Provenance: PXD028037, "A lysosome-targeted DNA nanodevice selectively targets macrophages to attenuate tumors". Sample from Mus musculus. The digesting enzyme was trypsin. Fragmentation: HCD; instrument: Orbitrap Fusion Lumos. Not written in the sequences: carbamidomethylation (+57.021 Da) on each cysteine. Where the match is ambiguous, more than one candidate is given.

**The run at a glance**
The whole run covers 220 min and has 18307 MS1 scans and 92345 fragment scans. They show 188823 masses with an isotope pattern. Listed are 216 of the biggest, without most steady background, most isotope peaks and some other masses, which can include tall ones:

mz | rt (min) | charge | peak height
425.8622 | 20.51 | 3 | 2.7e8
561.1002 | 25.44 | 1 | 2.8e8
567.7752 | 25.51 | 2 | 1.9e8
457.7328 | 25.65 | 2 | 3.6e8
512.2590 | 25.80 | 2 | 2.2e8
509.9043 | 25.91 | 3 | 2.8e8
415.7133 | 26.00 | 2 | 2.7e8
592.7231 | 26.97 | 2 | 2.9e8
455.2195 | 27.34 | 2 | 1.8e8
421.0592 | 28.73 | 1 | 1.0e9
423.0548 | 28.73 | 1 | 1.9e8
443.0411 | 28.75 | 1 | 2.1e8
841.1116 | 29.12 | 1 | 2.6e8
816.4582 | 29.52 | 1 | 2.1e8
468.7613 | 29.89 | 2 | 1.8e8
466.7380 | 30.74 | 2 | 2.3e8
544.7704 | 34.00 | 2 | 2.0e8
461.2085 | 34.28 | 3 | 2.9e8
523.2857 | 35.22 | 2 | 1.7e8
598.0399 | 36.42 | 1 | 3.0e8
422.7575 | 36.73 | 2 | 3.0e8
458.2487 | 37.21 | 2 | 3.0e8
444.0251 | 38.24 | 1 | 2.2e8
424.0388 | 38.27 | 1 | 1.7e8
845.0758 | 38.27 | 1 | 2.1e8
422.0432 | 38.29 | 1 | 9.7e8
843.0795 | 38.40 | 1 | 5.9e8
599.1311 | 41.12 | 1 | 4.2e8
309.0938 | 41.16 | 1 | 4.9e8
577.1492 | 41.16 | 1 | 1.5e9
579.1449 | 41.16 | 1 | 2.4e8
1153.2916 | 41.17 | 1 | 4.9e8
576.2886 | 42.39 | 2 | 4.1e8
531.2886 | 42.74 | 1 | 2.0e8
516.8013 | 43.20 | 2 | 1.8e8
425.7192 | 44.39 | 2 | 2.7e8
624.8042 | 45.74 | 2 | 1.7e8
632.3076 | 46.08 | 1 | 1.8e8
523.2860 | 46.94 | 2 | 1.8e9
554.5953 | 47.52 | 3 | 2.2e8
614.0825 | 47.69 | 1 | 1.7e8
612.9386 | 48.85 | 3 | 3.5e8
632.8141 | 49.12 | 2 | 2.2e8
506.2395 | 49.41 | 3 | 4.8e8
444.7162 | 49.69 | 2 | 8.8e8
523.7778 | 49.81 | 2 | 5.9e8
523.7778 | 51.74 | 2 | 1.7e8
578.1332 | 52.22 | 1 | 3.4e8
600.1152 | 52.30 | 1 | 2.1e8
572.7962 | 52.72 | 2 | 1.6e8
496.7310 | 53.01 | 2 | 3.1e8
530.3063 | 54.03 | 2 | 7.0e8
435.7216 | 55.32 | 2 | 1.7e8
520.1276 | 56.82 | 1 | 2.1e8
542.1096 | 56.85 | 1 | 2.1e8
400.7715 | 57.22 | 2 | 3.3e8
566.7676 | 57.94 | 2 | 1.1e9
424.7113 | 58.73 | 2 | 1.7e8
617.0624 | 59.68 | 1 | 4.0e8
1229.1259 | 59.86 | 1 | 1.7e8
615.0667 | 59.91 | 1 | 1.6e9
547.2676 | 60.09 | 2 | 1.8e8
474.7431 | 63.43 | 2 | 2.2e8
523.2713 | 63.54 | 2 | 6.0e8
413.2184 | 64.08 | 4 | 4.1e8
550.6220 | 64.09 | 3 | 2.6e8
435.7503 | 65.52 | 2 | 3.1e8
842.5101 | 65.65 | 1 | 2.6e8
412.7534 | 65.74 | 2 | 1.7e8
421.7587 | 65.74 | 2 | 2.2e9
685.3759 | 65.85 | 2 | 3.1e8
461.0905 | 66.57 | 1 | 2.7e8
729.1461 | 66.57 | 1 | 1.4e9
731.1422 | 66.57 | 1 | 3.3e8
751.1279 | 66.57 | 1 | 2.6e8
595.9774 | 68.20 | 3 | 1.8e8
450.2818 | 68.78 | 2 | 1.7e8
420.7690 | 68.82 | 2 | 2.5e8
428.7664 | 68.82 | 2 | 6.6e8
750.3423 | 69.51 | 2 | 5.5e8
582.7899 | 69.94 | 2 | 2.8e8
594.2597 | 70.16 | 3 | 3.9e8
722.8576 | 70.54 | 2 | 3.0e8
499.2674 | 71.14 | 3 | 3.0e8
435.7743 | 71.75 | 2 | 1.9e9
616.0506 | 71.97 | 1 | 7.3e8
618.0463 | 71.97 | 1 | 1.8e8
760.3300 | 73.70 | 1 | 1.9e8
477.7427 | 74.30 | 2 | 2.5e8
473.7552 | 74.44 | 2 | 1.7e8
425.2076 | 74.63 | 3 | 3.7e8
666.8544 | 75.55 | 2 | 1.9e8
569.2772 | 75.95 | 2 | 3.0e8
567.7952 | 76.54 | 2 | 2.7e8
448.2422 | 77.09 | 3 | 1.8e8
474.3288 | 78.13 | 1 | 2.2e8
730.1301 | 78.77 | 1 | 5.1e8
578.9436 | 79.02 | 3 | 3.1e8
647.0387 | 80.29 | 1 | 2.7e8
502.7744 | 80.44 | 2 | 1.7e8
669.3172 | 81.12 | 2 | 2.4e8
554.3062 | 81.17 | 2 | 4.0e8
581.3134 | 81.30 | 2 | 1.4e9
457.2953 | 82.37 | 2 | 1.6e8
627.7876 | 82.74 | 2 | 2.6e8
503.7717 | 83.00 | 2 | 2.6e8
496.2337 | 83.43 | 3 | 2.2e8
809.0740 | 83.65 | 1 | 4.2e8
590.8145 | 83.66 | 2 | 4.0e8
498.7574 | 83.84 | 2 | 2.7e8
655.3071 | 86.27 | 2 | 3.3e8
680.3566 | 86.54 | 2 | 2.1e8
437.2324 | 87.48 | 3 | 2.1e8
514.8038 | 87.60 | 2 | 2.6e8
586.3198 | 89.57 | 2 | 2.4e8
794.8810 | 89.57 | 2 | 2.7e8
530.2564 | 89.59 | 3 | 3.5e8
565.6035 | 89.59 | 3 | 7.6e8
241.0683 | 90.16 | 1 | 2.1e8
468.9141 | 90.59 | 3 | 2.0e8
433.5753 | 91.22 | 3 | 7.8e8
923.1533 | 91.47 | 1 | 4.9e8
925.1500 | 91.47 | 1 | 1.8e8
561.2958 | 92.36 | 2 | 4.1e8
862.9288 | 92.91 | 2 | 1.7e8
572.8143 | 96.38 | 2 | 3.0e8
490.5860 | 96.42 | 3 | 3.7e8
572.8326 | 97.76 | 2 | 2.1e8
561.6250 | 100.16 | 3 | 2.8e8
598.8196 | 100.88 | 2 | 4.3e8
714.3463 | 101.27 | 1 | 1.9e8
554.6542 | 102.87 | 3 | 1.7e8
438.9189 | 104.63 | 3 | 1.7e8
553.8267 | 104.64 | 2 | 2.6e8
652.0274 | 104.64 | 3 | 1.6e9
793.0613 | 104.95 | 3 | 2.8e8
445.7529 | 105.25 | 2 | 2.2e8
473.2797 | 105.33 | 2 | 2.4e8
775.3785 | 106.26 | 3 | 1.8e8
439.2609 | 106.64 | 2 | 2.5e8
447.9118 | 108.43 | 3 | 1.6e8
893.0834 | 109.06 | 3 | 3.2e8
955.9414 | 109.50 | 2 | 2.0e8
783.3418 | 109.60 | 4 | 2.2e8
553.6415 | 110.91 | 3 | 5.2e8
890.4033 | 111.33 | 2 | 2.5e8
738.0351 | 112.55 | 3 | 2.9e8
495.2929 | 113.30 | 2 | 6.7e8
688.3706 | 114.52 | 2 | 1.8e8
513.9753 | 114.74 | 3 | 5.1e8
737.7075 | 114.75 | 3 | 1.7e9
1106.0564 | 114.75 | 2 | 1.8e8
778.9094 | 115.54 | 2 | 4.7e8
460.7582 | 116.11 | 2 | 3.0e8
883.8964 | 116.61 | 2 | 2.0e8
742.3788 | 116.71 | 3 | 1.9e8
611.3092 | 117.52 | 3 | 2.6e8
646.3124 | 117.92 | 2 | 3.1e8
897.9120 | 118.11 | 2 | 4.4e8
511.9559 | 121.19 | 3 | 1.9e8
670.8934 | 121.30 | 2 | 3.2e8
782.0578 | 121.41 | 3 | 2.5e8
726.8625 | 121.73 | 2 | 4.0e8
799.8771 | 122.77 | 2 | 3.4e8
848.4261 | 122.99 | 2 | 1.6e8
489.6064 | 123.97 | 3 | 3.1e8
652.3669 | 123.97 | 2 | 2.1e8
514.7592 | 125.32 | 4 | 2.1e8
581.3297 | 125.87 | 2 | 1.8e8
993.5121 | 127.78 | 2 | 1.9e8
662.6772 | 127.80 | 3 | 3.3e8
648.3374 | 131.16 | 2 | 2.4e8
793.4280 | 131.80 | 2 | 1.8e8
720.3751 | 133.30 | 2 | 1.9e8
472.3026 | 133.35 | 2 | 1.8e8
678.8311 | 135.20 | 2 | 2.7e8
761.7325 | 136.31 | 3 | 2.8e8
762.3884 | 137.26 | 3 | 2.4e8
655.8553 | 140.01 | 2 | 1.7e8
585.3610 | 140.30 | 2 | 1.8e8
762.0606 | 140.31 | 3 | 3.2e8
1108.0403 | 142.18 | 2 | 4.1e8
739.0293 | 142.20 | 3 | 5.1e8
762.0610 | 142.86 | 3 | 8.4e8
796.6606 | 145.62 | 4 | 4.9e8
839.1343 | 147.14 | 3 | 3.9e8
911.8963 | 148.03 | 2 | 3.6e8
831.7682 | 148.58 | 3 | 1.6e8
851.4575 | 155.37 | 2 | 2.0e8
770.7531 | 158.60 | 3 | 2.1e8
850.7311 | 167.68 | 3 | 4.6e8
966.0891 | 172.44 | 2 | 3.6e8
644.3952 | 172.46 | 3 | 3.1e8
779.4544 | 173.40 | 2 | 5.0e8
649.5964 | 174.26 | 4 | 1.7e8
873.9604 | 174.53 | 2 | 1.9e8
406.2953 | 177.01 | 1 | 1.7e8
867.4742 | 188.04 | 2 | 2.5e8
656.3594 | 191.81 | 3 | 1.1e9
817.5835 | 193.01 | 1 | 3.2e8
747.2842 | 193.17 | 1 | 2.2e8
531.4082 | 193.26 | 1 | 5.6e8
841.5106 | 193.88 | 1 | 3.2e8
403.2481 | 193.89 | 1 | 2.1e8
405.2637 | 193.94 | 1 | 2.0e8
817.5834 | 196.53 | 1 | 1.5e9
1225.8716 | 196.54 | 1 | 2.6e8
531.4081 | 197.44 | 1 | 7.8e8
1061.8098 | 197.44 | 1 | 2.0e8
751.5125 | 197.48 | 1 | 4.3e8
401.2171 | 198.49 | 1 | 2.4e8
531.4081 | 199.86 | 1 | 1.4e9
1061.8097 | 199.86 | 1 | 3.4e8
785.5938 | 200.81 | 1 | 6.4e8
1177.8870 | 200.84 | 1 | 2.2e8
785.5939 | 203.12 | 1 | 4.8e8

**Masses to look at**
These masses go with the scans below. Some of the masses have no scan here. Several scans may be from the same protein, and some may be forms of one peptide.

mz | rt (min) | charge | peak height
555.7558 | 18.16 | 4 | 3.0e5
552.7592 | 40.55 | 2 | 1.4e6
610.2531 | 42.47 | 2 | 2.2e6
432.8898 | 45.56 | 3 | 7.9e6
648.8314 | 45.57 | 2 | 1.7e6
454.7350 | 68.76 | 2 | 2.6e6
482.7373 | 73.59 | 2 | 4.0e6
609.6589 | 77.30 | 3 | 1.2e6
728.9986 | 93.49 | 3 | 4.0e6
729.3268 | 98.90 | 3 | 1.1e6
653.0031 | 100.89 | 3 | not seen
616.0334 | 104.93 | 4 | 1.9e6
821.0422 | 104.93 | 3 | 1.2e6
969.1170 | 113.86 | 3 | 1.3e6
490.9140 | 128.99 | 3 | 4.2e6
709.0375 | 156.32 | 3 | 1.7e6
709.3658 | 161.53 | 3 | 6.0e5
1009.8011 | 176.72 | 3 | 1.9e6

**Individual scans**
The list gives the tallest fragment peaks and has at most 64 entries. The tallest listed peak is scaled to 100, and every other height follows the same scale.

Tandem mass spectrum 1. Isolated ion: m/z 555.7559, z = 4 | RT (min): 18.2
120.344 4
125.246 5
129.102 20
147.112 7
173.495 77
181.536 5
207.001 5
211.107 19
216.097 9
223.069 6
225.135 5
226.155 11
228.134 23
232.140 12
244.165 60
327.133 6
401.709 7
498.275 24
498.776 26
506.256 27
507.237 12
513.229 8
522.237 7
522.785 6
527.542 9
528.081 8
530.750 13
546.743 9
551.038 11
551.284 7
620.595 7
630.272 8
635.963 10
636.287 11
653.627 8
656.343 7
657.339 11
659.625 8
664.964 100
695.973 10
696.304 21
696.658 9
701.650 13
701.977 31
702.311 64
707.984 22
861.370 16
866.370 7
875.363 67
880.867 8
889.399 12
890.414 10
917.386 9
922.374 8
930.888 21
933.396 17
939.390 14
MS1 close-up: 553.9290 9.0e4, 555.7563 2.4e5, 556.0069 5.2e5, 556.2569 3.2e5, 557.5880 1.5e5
Labelled peaks: 147.112 (y(1) +K), 244.165 (y(2) +P), 401.709 (y(7)²⁺), 530.750 (y(9)²⁺ +EE), 507.237 (y(13)³⁺), 889.399 (y(15)²⁺ +EE), 635.963 (y(16)³⁺ +Q), 664.964 (y(17)³⁺ +S), 228.134 (b(2) +VQ), 659.625 (b(17)³⁺), 129.102 (y(1)-H2O), 226.155 (y(2)-H2O), 522.237 (y(9)-NH3²⁺), 880.867 (y(15)-NH3²⁺), 211.107 (b(2)-NH3), 636.287 (b(11)-H2O²⁺)
Suggested sequence: VQSQEETRSDEEDRASEPK
Confidence: 0.90

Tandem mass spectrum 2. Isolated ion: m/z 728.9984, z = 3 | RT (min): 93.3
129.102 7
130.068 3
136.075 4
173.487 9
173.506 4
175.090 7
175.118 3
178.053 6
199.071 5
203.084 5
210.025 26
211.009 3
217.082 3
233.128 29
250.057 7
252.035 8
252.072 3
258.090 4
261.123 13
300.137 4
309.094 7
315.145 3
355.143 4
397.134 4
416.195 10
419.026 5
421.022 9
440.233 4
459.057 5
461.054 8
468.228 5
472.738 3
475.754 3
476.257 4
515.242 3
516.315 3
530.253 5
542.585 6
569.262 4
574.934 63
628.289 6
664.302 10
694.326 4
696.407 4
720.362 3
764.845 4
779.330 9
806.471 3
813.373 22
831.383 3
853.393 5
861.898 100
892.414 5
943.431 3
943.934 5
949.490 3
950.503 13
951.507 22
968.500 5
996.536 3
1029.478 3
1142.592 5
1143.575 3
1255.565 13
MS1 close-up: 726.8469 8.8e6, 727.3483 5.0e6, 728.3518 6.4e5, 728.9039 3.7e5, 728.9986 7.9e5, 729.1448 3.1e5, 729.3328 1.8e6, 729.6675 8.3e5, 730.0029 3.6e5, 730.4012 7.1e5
Labelled peaks: 175.118 (y(1) +R), 664.302 (y(6)), 779.330 (y(7) +D), 892.414 (y(8) +L), 1029.478 (y(9) +H), 515.242 (y(9)²⁺), 1255.565 (y(11) +PE), 628.289 (y(11)²⁺), 764.845 (y(13)²⁺ +CI), 813.373 (y(14)²⁺ +P), 943.431 (y(16)²⁺ +YP), 203.084 (b(2) +MA), 300.137 (b(3) +P), 861.898 (b(15)²⁺), 853.393 (y(15)-NH3²⁺), 175.090 (a(2)), 355.143 (internal PPC), 468.228 (internal PPCI), 694.326 (internal PPCIPE), 136.075 (imm Y), 943.934 (y(16)²⁺+i)
Suggested sequence: MAPYPPCIPEHLDSNSSNR
Confidence: 0.99

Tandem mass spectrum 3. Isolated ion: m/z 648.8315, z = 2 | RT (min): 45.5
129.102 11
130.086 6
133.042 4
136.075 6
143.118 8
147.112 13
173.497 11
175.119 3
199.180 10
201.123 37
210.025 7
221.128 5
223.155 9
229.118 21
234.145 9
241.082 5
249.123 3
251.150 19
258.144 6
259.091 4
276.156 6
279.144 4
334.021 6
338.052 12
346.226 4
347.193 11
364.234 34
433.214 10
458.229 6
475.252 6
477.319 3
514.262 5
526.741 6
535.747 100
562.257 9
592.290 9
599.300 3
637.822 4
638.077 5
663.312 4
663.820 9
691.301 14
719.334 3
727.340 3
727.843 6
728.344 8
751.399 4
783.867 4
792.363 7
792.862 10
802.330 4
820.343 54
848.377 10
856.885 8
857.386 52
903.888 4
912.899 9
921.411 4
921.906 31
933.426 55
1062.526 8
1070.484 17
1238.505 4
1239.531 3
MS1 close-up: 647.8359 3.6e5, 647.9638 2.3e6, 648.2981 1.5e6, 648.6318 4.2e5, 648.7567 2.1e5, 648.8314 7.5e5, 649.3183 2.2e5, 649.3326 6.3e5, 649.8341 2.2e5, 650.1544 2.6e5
Labelled peaks: 175.119 (y(1) +R), 433.214 (y(5)), 562.257 (y(6) +E), 691.301 (y(7) +E), 820.343 (y(8) +E), 933.426 (y(9) +L), 1070.484 (y(10) +H), 535.747 (y(10)²⁺), 592.290 (y(11)²⁺ +I), 364.234 (b(3) +IIH), 477.319 (b(4) +L), 802.330 (y(8)-H2O), 526.741 (y(10)-H2O²⁺), 346.226 (b(3)-H2O), 199.180 (a(2)), 223.155 (internal IH-CO), 241.082 (internal EE-H2O), 251.150 (internal IH), 259.091 (internal EE)
Suggested sequence: IIHLEEEGGSGR
Confidence: 0.99

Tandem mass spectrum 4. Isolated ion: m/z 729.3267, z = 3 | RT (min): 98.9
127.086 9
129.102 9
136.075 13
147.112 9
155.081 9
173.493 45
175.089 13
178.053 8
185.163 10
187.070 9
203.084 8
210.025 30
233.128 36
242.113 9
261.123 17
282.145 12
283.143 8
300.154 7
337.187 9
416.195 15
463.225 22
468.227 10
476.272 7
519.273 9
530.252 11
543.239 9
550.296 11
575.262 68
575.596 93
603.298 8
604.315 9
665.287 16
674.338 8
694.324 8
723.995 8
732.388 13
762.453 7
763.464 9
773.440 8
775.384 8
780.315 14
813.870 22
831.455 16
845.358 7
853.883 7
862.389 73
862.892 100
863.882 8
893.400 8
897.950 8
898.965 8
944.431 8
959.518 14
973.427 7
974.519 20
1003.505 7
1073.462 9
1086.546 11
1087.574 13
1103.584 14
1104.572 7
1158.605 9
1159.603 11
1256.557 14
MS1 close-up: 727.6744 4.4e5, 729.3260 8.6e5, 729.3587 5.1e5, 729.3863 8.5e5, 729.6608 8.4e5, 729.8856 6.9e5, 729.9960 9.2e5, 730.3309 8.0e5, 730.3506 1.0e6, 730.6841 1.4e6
Compared with scan 2, the neutral mass is about 0.98 Da heavier. The peaks in common include scan 2's b(2). Moved by the same mass, divided by the ion's charge: scan 2's b(15)²⁺ to 862.389, y(6) to 665.287, y(7) to 780.315, y(8) to 893.400, y(11) to 1256.557.
Labelled peaks: 463.225 (y(4)), 665.287 (y(6) +SN(deam)), 780.315 (y(7) +D), 893.400 (y(8) +L), 1256.557 (y(11) +PEH), 813.870 (y(14)²⁺ +PCI), 203.084 (b(2) +MA), 862.389 (b(15)²⁺), 853.883 (y(15)-NH3²⁺), 175.089 (a(2)), 468.227 (internal PPCI), 694.324 (internal PPCIPE), 136.075 (imm Y), 862.892 (b(15)²⁺+i)
Suggested sequence: MAPYPPCIPEHLDSN(deam)SSNR
Confidence: 0.85
Alternative assignments: other (0.15)

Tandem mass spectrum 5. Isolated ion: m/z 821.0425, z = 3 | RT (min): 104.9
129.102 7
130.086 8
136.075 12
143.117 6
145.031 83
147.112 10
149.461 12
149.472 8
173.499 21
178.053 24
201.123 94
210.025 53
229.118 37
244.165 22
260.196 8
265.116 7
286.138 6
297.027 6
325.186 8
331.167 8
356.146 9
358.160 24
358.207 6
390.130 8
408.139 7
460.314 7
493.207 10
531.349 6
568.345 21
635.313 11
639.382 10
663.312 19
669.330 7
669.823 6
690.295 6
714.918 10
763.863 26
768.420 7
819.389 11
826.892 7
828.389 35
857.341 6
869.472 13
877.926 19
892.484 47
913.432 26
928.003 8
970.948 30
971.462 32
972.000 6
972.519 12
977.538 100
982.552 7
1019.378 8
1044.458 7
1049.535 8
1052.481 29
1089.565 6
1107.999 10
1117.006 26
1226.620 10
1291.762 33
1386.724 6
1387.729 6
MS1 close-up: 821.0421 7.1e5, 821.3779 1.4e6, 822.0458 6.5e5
Labelled peaks: 147.112 (y(1) +K), 260.196 (y(2) +L), 460.314 (y(4) +SI), 531.349 (y(5) +A), 1089.565 (y(9)), 1226.620 (y(10) +H), 763.863 (y(13)²⁺ +GDQ), 828.389 (y(14)²⁺ +E), 877.926 (y(15)²⁺ +V), 913.432 (y(16)²⁺ +A), 970.948 (y(17)²⁺ +D), 1052.481 (y(18)²⁺ +Y), 1117.006 (y(19)²⁺ +E), 229.118 (b(2) +DI), 358.160 (b(3) +E), 129.102 (y(1)-H2O), 130.086 (y(1)-NH3), 669.330 (y(11)-NH3²⁺), 819.389 (y(14)-H2O²⁺), 1107.999 (y(19)-H2O²⁺), 201.123 (a(2)), 286.138 (internal DAV), 390.130 (internal EYD-H2O), 408.139 (internal EYD), 136.075 (imm Y)
Suggested sequence: DIEYDAVEGDQHNCHFASILK
Confidence: 0.99

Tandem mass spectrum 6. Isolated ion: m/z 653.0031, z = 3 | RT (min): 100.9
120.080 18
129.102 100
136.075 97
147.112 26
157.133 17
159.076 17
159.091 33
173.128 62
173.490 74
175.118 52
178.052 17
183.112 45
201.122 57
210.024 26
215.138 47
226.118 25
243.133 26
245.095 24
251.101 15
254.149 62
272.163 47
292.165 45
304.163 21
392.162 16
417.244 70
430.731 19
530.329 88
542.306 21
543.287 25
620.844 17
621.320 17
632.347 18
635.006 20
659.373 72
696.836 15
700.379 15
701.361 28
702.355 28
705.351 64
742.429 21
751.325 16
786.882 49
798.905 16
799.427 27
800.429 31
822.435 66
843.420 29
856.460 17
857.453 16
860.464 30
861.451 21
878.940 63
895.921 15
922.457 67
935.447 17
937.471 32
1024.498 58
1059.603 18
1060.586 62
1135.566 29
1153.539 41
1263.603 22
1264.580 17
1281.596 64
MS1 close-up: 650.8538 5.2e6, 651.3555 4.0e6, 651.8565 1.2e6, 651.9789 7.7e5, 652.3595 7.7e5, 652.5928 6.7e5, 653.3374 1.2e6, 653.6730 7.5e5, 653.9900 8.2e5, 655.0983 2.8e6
Labelled peaks: 175.118 (y(1) +R), 304.163 (y(2) +E), 417.244 (y(3) +L), 530.329 (y(4) +I), 659.373 (y(5) +E), 822.435 (y(6) +Y), 937.471 (y(7) +D), 1024.498 (y(8) +S), 1153.539 (y(9) +E), 1281.596 (y(10) +Q), 705.351 (y(11)²⁺ +K), 786.882 (y(12)²⁺ +Y), 843.420 (y(13)²⁺ +L), 878.940 (y(14)²⁺ +A), 922.457 (y(15)²⁺ +S), 201.122 (b(2) +LS), 272.163 (b(3) +A), 1135.566 (b(10)), 1263.603 (y(10)-H2O), 1264.580 (y(10)-NH3), 696.836 (y(11)-NH3²⁺), 183.112 (b(2)-H2O), 254.149 (b(3)-H2O), 173.128 (a(2)), 159.076 (internal SA), 215.138 (internal EI-CO), 243.133 (internal EI), 292.165 (internal YK), 136.075 (imm Y)
Suggested sequence: LSALYKQESDYEILER
Confidence: 0.99

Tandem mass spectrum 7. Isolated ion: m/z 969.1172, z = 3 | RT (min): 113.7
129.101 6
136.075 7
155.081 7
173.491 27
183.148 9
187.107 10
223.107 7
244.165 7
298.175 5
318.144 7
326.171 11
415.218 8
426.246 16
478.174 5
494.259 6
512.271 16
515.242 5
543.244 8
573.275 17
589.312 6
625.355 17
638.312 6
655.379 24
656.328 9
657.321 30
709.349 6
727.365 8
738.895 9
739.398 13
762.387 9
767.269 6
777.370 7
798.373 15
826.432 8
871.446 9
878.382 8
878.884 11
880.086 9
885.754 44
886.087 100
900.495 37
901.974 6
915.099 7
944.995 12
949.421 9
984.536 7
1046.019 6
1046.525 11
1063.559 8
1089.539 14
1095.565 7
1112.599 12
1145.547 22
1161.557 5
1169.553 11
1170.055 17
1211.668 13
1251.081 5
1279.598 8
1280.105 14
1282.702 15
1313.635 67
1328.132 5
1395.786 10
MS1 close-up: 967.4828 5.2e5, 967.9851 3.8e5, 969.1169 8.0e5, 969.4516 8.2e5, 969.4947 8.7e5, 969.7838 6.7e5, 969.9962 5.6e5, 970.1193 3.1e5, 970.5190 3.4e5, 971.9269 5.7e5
Labelled peaks: 426.246 (y(4)), 589.312 (y(5) +Y), 900.495 (y(8) +PTL), 1063.559 (y(9) +Y), 738.895 (y(13)²⁺), 944.995 (y(17)²⁺), 1046.019 (y(19)²⁺ +SD), 1089.539 (y(20)²⁺ +S), 1169.553 (y(21)²⁺ +C), 1251.081 (y(22)²⁺ +Y), 1279.598 (y(23)²⁺ +G), 1328.132 (y(24)²⁺ +P), 885.754 (y(24)³⁺), 1046.525 (y(9)-NH3), 223.107 (a(2)), 136.075 (imm Y), 739.398 (y(13)²⁺+i), 886.087 (y(24)³⁺+i), 1170.055 (y(21)²⁺+i), 1280.105 (y(23)²⁺+i)
Suggested sequence: YSPGYCSSDSPLDSPTKYPTLYPPGR
Confidence: 0.90
Likely interfering peptide: SVIDPIPAPVGDSNVDSGAK (2+, m/z 969.50): 187.107 (b(2)), 415.218 (b(4)), 512.271 (b(5)), 625.355 (b(6)), 777.370 (y(8)), 949.421 (y(10)), 1145.547 (y(12)), 1313.635 (y(14))

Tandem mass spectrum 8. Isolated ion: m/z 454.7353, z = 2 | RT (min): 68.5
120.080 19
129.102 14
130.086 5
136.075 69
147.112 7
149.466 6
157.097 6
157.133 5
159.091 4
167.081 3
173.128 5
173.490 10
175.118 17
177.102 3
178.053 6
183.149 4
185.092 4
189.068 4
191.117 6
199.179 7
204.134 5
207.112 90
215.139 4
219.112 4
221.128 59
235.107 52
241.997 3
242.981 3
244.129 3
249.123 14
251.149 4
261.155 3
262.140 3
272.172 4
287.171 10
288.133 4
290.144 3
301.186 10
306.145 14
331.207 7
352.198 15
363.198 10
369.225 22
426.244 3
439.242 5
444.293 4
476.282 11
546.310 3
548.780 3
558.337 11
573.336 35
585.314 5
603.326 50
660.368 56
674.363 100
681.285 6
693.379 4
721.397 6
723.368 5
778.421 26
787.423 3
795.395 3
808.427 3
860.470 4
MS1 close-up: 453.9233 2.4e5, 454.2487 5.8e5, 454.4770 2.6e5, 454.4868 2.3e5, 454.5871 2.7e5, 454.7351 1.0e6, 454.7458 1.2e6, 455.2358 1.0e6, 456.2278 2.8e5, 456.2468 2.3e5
Labelled peaks: 175.118 (y(1) +R), 272.172 (y(2) +P), 369.225 (y(3) +P), 603.326 (y(5) +FS), 674.363 (y(6) +A), 235.107 (b(2) +AY), 306.145 (b(3) +A), 352.198 (y(3)-NH3), 585.314 (y(5)-H2O), 288.133 (b(3)-H2O), 207.112 (a(2)), 157.097 (internal SP-CO), 167.081 (internal SP-H2O), 185.092 (internal SP), 191.117 (internal AF-CO), 219.112 (internal AF), 120.080 (imm F), 136.075 (imm Y)
Suggested sequence: AYAFSPPR
Confidence: 0.99
Likely interfering peptide: MGYNIGVR (2+, m/z 455.24): 189.068 (b(2)), 331.207 (y(3)), 444.293 (y(4)), 558.337 (y(5)), 721.397 (y(6)), 778.421 (y(7))

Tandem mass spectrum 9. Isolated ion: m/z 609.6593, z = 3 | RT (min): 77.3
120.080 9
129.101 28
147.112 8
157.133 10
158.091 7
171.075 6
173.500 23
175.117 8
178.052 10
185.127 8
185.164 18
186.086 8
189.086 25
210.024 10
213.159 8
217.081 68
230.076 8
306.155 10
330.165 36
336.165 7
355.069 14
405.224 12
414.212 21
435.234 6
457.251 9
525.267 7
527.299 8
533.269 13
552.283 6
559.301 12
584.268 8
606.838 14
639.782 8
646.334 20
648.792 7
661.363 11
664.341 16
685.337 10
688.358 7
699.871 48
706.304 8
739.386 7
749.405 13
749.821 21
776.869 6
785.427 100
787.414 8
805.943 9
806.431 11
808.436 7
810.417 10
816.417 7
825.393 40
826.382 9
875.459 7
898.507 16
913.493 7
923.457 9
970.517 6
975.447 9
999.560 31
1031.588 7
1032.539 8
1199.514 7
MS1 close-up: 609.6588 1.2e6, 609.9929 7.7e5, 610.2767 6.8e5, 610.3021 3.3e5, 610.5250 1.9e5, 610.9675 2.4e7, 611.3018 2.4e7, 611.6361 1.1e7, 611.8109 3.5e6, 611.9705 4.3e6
Labelled peaks: 147.112 (y(1) +K), 785.427 (y(7)), 898.507 (y(8) +L), 999.560 (y(9) +T), 606.838 (y(11)²⁺ +NV), 664.341 (y(12)²⁺ +N(deam)), 699.871 (y(13)²⁺ +A), 749.405 (y(14)²⁺ +V), 805.943 (y(15)²⁺ +L), 217.081 (b(2) +SE), 330.165 (b(3) +L), 129.101 (y(1)-H2O), 189.086 (a(2)), 185.164 (internal LV-CO), 213.159 (internal LV), 230.076 (internal N(deam)N)
Suggested sequence: SELVAN(deam)NVTLPAGEQRK
Confidence: 0.95
Alternative assignments: SELVANN(deam)VTLPAGEQRK (0.05)
The site of the modification is ambiguous.

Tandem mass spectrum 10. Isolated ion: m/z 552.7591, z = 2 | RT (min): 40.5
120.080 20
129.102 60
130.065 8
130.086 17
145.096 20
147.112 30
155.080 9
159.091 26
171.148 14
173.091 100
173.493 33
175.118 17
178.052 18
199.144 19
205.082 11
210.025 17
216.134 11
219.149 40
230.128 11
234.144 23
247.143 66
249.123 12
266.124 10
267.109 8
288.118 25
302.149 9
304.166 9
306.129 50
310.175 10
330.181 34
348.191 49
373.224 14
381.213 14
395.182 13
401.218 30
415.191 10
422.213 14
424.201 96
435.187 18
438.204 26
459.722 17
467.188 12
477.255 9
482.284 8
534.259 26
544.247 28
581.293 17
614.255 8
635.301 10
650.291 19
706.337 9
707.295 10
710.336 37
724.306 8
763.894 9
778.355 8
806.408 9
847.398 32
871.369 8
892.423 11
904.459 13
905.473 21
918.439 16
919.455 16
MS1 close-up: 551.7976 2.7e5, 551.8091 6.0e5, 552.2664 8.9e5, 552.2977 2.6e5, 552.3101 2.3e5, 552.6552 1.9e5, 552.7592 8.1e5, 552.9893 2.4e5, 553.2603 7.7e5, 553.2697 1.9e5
Labelled peaks: 147.112 (y(1) +K), 234.144 (y(2) +S), 381.213 (y(3) +F), 581.293 (y(5) +AE), 710.336 (y(6) +E), 847.398 (y(7) +H), 424.201 (y(7)²⁺), 918.439 (y(8) +A), 459.722 (y(8)²⁺), 395.182 (b(3) +WAH), 724.306 (b(6) +EAE), 871.369 (b(7) +F), 129.102 (y(1)-H2O), 130.086 (y(1)-NH3), 216.134 (y(2)-H2O), 415.191 (y(7)-H2O²⁺), 230.128 (a(2)), 544.247 (prec-NH3²⁺), 435.187 (internal AEFS), 467.188 (internal HEAE), 120.080 (imm F), 159.091 (imm W)
Suggested sequence: WAHEAEFSK
Confidence: 0.99

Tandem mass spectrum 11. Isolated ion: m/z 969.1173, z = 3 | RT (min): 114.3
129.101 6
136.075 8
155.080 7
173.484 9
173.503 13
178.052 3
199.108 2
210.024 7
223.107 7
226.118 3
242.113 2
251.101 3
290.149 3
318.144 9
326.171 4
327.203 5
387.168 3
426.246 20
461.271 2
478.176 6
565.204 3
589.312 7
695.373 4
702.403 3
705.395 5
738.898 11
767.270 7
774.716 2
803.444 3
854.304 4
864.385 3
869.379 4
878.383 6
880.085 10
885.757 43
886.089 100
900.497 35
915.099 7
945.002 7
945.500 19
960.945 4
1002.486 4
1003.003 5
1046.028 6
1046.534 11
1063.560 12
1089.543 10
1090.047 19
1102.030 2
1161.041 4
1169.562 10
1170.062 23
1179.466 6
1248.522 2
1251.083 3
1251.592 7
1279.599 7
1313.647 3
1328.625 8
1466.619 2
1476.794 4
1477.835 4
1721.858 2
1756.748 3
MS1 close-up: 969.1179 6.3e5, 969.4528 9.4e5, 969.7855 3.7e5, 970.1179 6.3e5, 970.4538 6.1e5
The same precursor as scan 7. Recurring here: scan 7's y(13)²⁺, y(17)²⁺, y(19)²⁺, y(20)²⁺, y(21)²⁺, y(22)²⁺, y(23)²⁺ and y(24)³⁺.
Labelled peaks: 426.246 (y(4)), 589.312 (y(5) +Y), 702.403 (y(6) +L), 803.444 (y(7) +T), 900.497 (y(8) +P), 1063.560 (y(9) +Y), 1476.794 (y(13)), 738.898 (y(13)²⁺), 945.002 (y(17)²⁺), 1046.028 (y(19)²⁺ +SD), 1089.543 (y(20)²⁺ +S), 1169.562 (y(21)²⁺ +C), 1251.083 (y(22)²⁺ +Y), 1279.599 (y(23)²⁺ +G), 885.757 (y(24)³⁺ +P), 251.101 (b(2) +YS), 1046.534 (y(9)-NH3), 1161.041 (y(21)-NH3²⁺), 387.168 (b(4)-H2O), 223.107 (a(2)), 242.113 (internal SPG), 318.144 (internal PGY), 326.171 (internal PLD), 327.203 (internal PTK), 478.176 (internal PGYC), 136.075 (imm Y), 886.089 (y(24)³⁺+i), 1090.047 (y(20)²⁺+i), 1170.062 (y(21)²⁺+i), 1251.592 (y(22)²⁺+i)
Suggested sequence: YSPGYCSSDSPLDSPTKYPTLYPPGR
Confidence: 0.99

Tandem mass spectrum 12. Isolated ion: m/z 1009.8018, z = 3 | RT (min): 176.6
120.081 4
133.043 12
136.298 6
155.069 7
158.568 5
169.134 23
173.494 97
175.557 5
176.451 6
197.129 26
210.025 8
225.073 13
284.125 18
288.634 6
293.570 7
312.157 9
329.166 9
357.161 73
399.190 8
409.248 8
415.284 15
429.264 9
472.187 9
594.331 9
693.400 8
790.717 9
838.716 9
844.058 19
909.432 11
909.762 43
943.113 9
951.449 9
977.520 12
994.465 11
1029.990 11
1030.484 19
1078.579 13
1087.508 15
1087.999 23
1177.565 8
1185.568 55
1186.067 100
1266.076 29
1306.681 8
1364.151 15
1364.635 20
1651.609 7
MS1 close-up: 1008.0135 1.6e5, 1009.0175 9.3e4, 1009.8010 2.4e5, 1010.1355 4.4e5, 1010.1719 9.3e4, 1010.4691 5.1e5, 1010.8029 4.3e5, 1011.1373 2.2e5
Labelled peaks: 409.248 (y(3) +YVK), 594.331 (y(5) +GQ), 693.400 (y(6) +V), 977.520 (y(8) +HF), 1078.579 (y(9) +T), 1306.681 (y(11) +EV), 994.465 (y(17)²⁺), 1029.990 (y(18)²⁺ +A), 1087.508 (y(19)²⁺ +D), 1185.568 (y(21)²⁺ +PV), 909.432 (y(24)³⁺ +PVC), 399.190 (b(4)), 284.125 (b(3)-H2O), 312.157 (internal PVD), 357.161 (internal PVC), 472.187 (internal CPVD), 120.081 (imm F), 133.043 (imm C(cam)), 1030.484 (y(18)²⁺+i), 1186.067 (y(21)²⁺+i)
Suggested sequence: DSVPVCPVDASGCFTEEVTHFVGQYVK
Confidence: 0.90

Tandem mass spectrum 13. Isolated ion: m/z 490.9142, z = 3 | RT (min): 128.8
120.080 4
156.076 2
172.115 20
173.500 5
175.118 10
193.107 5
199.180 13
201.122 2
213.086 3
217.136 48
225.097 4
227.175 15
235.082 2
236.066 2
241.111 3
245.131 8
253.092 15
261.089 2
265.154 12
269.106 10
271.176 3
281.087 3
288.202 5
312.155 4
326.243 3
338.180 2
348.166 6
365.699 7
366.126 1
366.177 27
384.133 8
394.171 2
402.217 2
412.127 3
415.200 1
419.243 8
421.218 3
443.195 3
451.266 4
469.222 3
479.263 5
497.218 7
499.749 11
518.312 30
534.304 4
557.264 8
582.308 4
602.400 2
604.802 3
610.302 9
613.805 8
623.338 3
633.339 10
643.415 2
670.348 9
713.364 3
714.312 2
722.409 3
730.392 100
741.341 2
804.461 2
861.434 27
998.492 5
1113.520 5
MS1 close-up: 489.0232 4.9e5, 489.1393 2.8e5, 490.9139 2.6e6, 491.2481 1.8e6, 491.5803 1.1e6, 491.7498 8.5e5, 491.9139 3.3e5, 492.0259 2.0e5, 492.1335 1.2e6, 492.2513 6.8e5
Labelled peaks: 175.118 (y(1) +R), 288.202 (y(2) +I), 419.243 (y(3) +M), 518.312 (y(4) +V), 633.339 (y(5) +D), 730.392 (y(6) +P), 365.699 (y(6)²⁺), 861.434 (y(7) +M), 998.492 (y(8) +H), 499.749 (y(8)²⁺), 1113.520 (y(9) +D), 557.264 (y(9)²⁺), 613.805 (y(10)²⁺ +I), 670.348 (y(11)²⁺ +L), 245.131 (b(2) +ML), 610.302 (b(5) +IDH), 741.341 (b(6) +M), 271.176 (y(2)-NH3), 402.217 (y(3)-NH3), 713.364 (y(6)-NH3), 604.802 (y(10)-H2O²⁺), 217.136 (a(2)), 582.308 (a(5)), 199.180 (internal LI-CO), 213.086 (internal PD), 225.097 (internal DH-CO), 227.175 (internal LI), 241.111 (internal HM-CO), 253.092 (internal DH), 269.106 (internal HM), 312.155 (internal PDV), 366.177 (internal IDH), 384.133 (internal DHM), 443.195 (internal MPDV), 479.263 (internal LIDH), 497.218 (internal IDHM)
Suggested sequence: MLIDHMPDVMIR
Confidence: 0.99

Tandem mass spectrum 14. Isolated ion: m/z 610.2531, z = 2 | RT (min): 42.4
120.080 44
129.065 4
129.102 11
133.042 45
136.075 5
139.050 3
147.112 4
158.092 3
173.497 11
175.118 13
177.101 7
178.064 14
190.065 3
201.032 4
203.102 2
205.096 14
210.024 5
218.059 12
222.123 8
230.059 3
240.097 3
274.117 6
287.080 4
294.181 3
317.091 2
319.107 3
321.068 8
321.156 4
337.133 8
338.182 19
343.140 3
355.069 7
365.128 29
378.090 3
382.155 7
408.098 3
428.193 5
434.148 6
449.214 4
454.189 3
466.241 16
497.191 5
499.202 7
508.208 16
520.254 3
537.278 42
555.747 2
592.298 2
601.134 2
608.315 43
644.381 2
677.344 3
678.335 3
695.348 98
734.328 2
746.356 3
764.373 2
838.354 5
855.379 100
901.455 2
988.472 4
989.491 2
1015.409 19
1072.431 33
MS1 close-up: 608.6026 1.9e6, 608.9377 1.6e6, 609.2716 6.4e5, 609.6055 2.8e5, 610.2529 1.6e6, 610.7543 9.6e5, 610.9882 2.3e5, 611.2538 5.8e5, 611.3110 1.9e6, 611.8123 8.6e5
Labelled peaks: 175.118 (y(1) +R), 338.182 (y(2) +Y), 466.241 (y(3) +Q), 537.278 (y(4) +A), 608.315 (y(5) +A), 695.348 (y(6) +S), 855.379 (y(7) +C), 428.193 (y(7)²⁺), 1015.409 (y(8) +C), 508.208 (y(8)²⁺), 1072.431 (y(9) +G), 205.096 (b(2) +FG), 365.128 (b(3) +C), 158.092 (y(1)-NH3), 321.156 (y(2)-NH3), 449.214 (y(3)-NH3), 520.254 (y(4)-NH3), 838.354 (y(7)-NH3), 499.202 (y(8)-H2O²⁺), 177.101 (a(2)), 337.133 (a(3)), 190.065 (internal GC-CO), 218.059 (internal GC), 319.107 (internal CSA), 321.068 (internal CC), 378.090 (internal GCC), 408.098 (internal CCS), 120.080 (imm F), 133.042 (imm C(cam)), 136.075 (imm Y)
Suggested sequence: FGCCSAAQYR
Confidence: 0.99

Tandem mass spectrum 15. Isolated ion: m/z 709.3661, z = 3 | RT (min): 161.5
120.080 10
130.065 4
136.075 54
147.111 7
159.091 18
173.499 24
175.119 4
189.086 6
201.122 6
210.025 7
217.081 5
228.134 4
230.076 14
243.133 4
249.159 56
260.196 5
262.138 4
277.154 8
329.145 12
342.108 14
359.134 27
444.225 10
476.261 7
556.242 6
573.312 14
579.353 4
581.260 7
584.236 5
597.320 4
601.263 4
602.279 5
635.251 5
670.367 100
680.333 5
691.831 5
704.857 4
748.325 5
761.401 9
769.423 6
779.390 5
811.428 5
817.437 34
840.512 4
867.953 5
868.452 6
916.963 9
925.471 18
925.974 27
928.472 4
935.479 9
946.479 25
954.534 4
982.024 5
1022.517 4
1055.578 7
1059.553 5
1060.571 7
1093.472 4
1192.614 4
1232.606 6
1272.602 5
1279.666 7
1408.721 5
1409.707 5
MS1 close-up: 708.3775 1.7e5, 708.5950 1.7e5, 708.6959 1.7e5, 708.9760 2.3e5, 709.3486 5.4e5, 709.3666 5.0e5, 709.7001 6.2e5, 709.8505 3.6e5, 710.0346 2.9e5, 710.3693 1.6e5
Labelled peaks: 147.111 (y(1) +K), 260.196 (y(2) +I), 579.353 (y(5) +FAT), 954.534 (y(8) +DFI), 1055.578 (y(9) +T), 1192.614 (y(10) +H), 1279.666 (y(11) +S), 1408.721 (y(12) +E), 704.857 (y(12)²⁺), 761.401 (y(13)²⁺ +I), 868.452 (y(15)²⁺ +N(deam)V), 925.471 (y(16)²⁺ +N), 982.024 (y(17)²⁺ +L), 277.154 (b(2) +YL), 916.963 (y(16)-NH3²⁺), 249.159 (a(2)), 329.145 (internal NN(deam)V), 120.080 (imm F), 136.075 (imm Y), 925.974 (y(16)²⁺+i)
Suggested sequence: YLNN(deam)VIESHTDFIFATIK
Confidence: 0.55
Alternative assignments: YLN(deam)NVIESHTDFIFATIK (0.35)
The site of the modification is ambiguous.

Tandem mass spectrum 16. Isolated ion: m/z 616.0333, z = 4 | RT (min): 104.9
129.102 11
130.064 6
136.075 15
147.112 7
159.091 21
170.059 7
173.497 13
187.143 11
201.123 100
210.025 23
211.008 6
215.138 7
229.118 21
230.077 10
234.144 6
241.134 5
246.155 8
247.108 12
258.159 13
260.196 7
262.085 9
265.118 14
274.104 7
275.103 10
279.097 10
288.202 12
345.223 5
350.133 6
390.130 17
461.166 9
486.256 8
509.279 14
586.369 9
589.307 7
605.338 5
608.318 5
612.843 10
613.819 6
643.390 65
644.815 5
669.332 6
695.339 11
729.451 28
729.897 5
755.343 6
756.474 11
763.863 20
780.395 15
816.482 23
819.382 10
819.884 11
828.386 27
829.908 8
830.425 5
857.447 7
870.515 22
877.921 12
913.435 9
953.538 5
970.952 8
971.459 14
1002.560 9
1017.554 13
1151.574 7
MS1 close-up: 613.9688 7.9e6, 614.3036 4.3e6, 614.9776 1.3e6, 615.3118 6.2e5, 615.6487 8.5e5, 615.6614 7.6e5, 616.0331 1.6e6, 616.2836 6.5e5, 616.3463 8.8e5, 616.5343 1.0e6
Same neutral mass as scan 5, at another charge and at about the same time. Shared peaks include that scan's b(2), y(1), y(2), y(13)²⁺, y(14)²⁺, y(15)²⁺, y(16)²⁺ and y(17)²⁺.
Labelled peaks: 147.112 (y(1) +K), 260.196 (y(2) +L), 187.143 (y(3)²⁺ +I), 613.819 (y(10)²⁺), 763.863 (y(13)²⁺ +GDQ), 828.386 (y(14)²⁺ +E), 877.921 (y(15)²⁺ +V), 913.435 (y(16)²⁺ +A), 970.952 (y(17)²⁺ +D), 229.118 (b(2) +DI), 129.102 (y(1)-H2O), 669.332 (y(11)-NH3²⁺), 755.343 (y(13)-NH3²⁺), 819.382 (y(14)-H2O²⁺), 819.884 (y(14)-NH3²⁺), 201.123 (a(2)), 350.133 (internal YDA), 136.075 (imm Y), 971.459 (y(17)²⁺+i)
Suggested sequence: DIEYDAVEGDQHNCHFASILK
Confidence: 0.99
Likely interfering peptide: TLM(ox)NLGGLAVAR (2+, m/z 616.35): 215.138 (b(2)), 246.155 (y(2)), 345.223 (y(3)), 586.369 (y(6)), 643.390 (y(7)), 756.474 (y(8)), 870.515 (y(9)), 1017.554 (y(10))

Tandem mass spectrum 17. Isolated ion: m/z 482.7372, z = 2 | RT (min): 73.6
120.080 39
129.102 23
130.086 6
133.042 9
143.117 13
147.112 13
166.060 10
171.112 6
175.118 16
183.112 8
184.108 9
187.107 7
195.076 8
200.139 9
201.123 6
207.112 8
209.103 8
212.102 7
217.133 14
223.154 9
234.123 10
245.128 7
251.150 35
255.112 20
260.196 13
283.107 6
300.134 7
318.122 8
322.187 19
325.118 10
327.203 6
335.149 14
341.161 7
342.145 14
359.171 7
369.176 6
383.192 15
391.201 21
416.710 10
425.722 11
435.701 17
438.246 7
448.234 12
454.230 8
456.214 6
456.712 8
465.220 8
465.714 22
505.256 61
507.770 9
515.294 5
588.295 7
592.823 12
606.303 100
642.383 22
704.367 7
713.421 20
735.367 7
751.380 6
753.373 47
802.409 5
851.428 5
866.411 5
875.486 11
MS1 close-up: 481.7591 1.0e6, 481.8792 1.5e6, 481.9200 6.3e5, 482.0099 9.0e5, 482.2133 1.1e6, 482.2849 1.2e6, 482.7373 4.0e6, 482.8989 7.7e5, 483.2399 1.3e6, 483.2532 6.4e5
Labelled peaks: 175.118 (y(1) +R), 335.149 (y(2) +C), 448.234 (y(3) +L), 505.256 (y(4) +G), 606.303 (y(5) +T), 753.373 (y(6) +F), 212.102 (b(2) +NP), 359.171 (b(3) +F), 318.122 (y(2)-NH3), 588.295 (y(5)-H2O), 735.367 (y(6)-H2O), 416.710 (y(7)-H2O²⁺), 195.076 (b(2)-NH3), 341.161 (b(3)-H2O), 342.145 (b(3)-NH3), 184.108 (a(2)), 143.117 (internal GL-CO), 171.112 (internal GL), 217.133 (internal PF-CO), 245.128 (internal PF), 120.080 (imm F), 133.042 (imm C(cam))
Suggested sequence: NPFTGLCR
Confidence: 0.99

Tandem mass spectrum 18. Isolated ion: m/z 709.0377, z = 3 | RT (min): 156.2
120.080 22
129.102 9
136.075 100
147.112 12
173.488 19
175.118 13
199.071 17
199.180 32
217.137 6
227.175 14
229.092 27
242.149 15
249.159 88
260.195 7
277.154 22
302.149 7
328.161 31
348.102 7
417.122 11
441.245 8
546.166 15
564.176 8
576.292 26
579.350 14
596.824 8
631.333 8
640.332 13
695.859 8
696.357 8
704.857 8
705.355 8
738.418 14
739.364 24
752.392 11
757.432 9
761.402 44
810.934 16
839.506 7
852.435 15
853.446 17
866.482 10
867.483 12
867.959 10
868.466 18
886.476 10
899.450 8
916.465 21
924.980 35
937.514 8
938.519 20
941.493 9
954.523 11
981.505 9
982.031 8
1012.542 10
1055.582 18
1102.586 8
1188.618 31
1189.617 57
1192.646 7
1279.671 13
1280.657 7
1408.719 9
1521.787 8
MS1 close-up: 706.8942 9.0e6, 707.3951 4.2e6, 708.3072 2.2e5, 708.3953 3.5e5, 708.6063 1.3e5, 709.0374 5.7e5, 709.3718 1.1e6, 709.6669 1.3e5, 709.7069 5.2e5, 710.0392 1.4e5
Labelled peaks: 147.112 (y(1) +K), 260.195 (y(2) +I), 579.350 (y(5) +FAT), 839.506 (y(7) +FI), 954.523 (y(8) +D), 1055.582 (y(9) +T), 1192.646 (y(10) +H), 596.824 (y(10)²⁺), 1279.671 (y(11) +S), 640.332 (y(11)²⁺), 1408.719 (y(12) +E), 704.857 (y(12)²⁺), 1521.787 (y(13) +I), 761.402 (y(13)²⁺), 810.934 (y(14)²⁺ +V), 867.959 (y(15)²⁺ +N), 924.980 (y(16)²⁺ +N), 981.505 (y(17)²⁺ +L), 277.154 (b(2) +YL), 129.102 (y(1)-H2O), 937.514 (y(8)-NH3), 631.333 (y(11)-H2O²⁺), 695.859 (y(12)-H2O²⁺), 696.357 (y(12)-NH3²⁺), 752.392 (y(13)-H2O²⁺), 916.465 (y(16)-NH3²⁺), 249.159 (a(2)), 229.092 (internal NN), 328.161 (internal NNV), 441.245 (internal LNNV), 120.080 (imm F), 136.075 (imm Y), 705.355 (y(12)²⁺+i), 868.466 (y(15)²⁺+i)
Suggested sequence: YLNNVIESHTDFIFATIK
Confidence: 0.99

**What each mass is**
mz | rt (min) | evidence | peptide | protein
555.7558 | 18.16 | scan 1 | VQSQEETRSDEEDRASEPK | Zc3h18
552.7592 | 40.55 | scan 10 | WAHEAEFSK | Daglb
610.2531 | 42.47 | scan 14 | FGCCSAAQYR | Daglb
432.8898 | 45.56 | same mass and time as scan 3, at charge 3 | IIHLEEEGGSGR | Daglb
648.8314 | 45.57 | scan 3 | IIHLEEEGGSGR | Daglb
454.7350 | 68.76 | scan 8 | AYAFSPPR | Daglb
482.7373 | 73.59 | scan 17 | NPFTGLCR | Daglb
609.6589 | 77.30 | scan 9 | SELVAN(deam)NVTLPAGEQRK (site uncertain) | Tmpo
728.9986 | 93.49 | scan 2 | MAPYPPCIPEHLDSNSSNR | Daglb
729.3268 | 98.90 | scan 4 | MAPYPPCIPEHLDSN(deam)SSNR | Daglb
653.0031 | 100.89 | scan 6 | LSALYKQESDYEILER | Iars1
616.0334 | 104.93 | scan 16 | DIEYDAVEGDQHNCHFASILK | Daglb
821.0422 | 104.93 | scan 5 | DIEYDAVEGDQHNCHFASILK | Daglb
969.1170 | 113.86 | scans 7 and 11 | YSPGYCSSDSPLDSPTKYPTLYPPGR | Daglb
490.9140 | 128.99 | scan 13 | MLIDHMPDVMIR | Daglb
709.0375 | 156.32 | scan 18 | YLNNVIESHTDFIFATIK | Iars1
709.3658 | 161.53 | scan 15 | YLNN(deam)VIESHTDFIFATIK (site uncertain) | Iars1
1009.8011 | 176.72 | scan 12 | DSVPVCPVDASGCFTEEVTHFVGQYVK | Iars1

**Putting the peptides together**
- Scans 2, 3, 4, 5, 7, 8, 10, 11, 13, 14, 16 and 17: 9 peptides of Diacylglycerol lipase-beta (Daglb, Q91WC9). These scans cover residues 162-180, 298-305, 315-335, 465-472, 569-616, 619-627 and 634-645 of its 669 residues.
- Scans 6, 12, 15 and 18: 3 peptides of Isoleucine--tRNA ligase, cytoplasmic (Iars1, Q8BU30). These scans cover residues 263-278, 345-371 and 1021-1038 of its 1262 residues.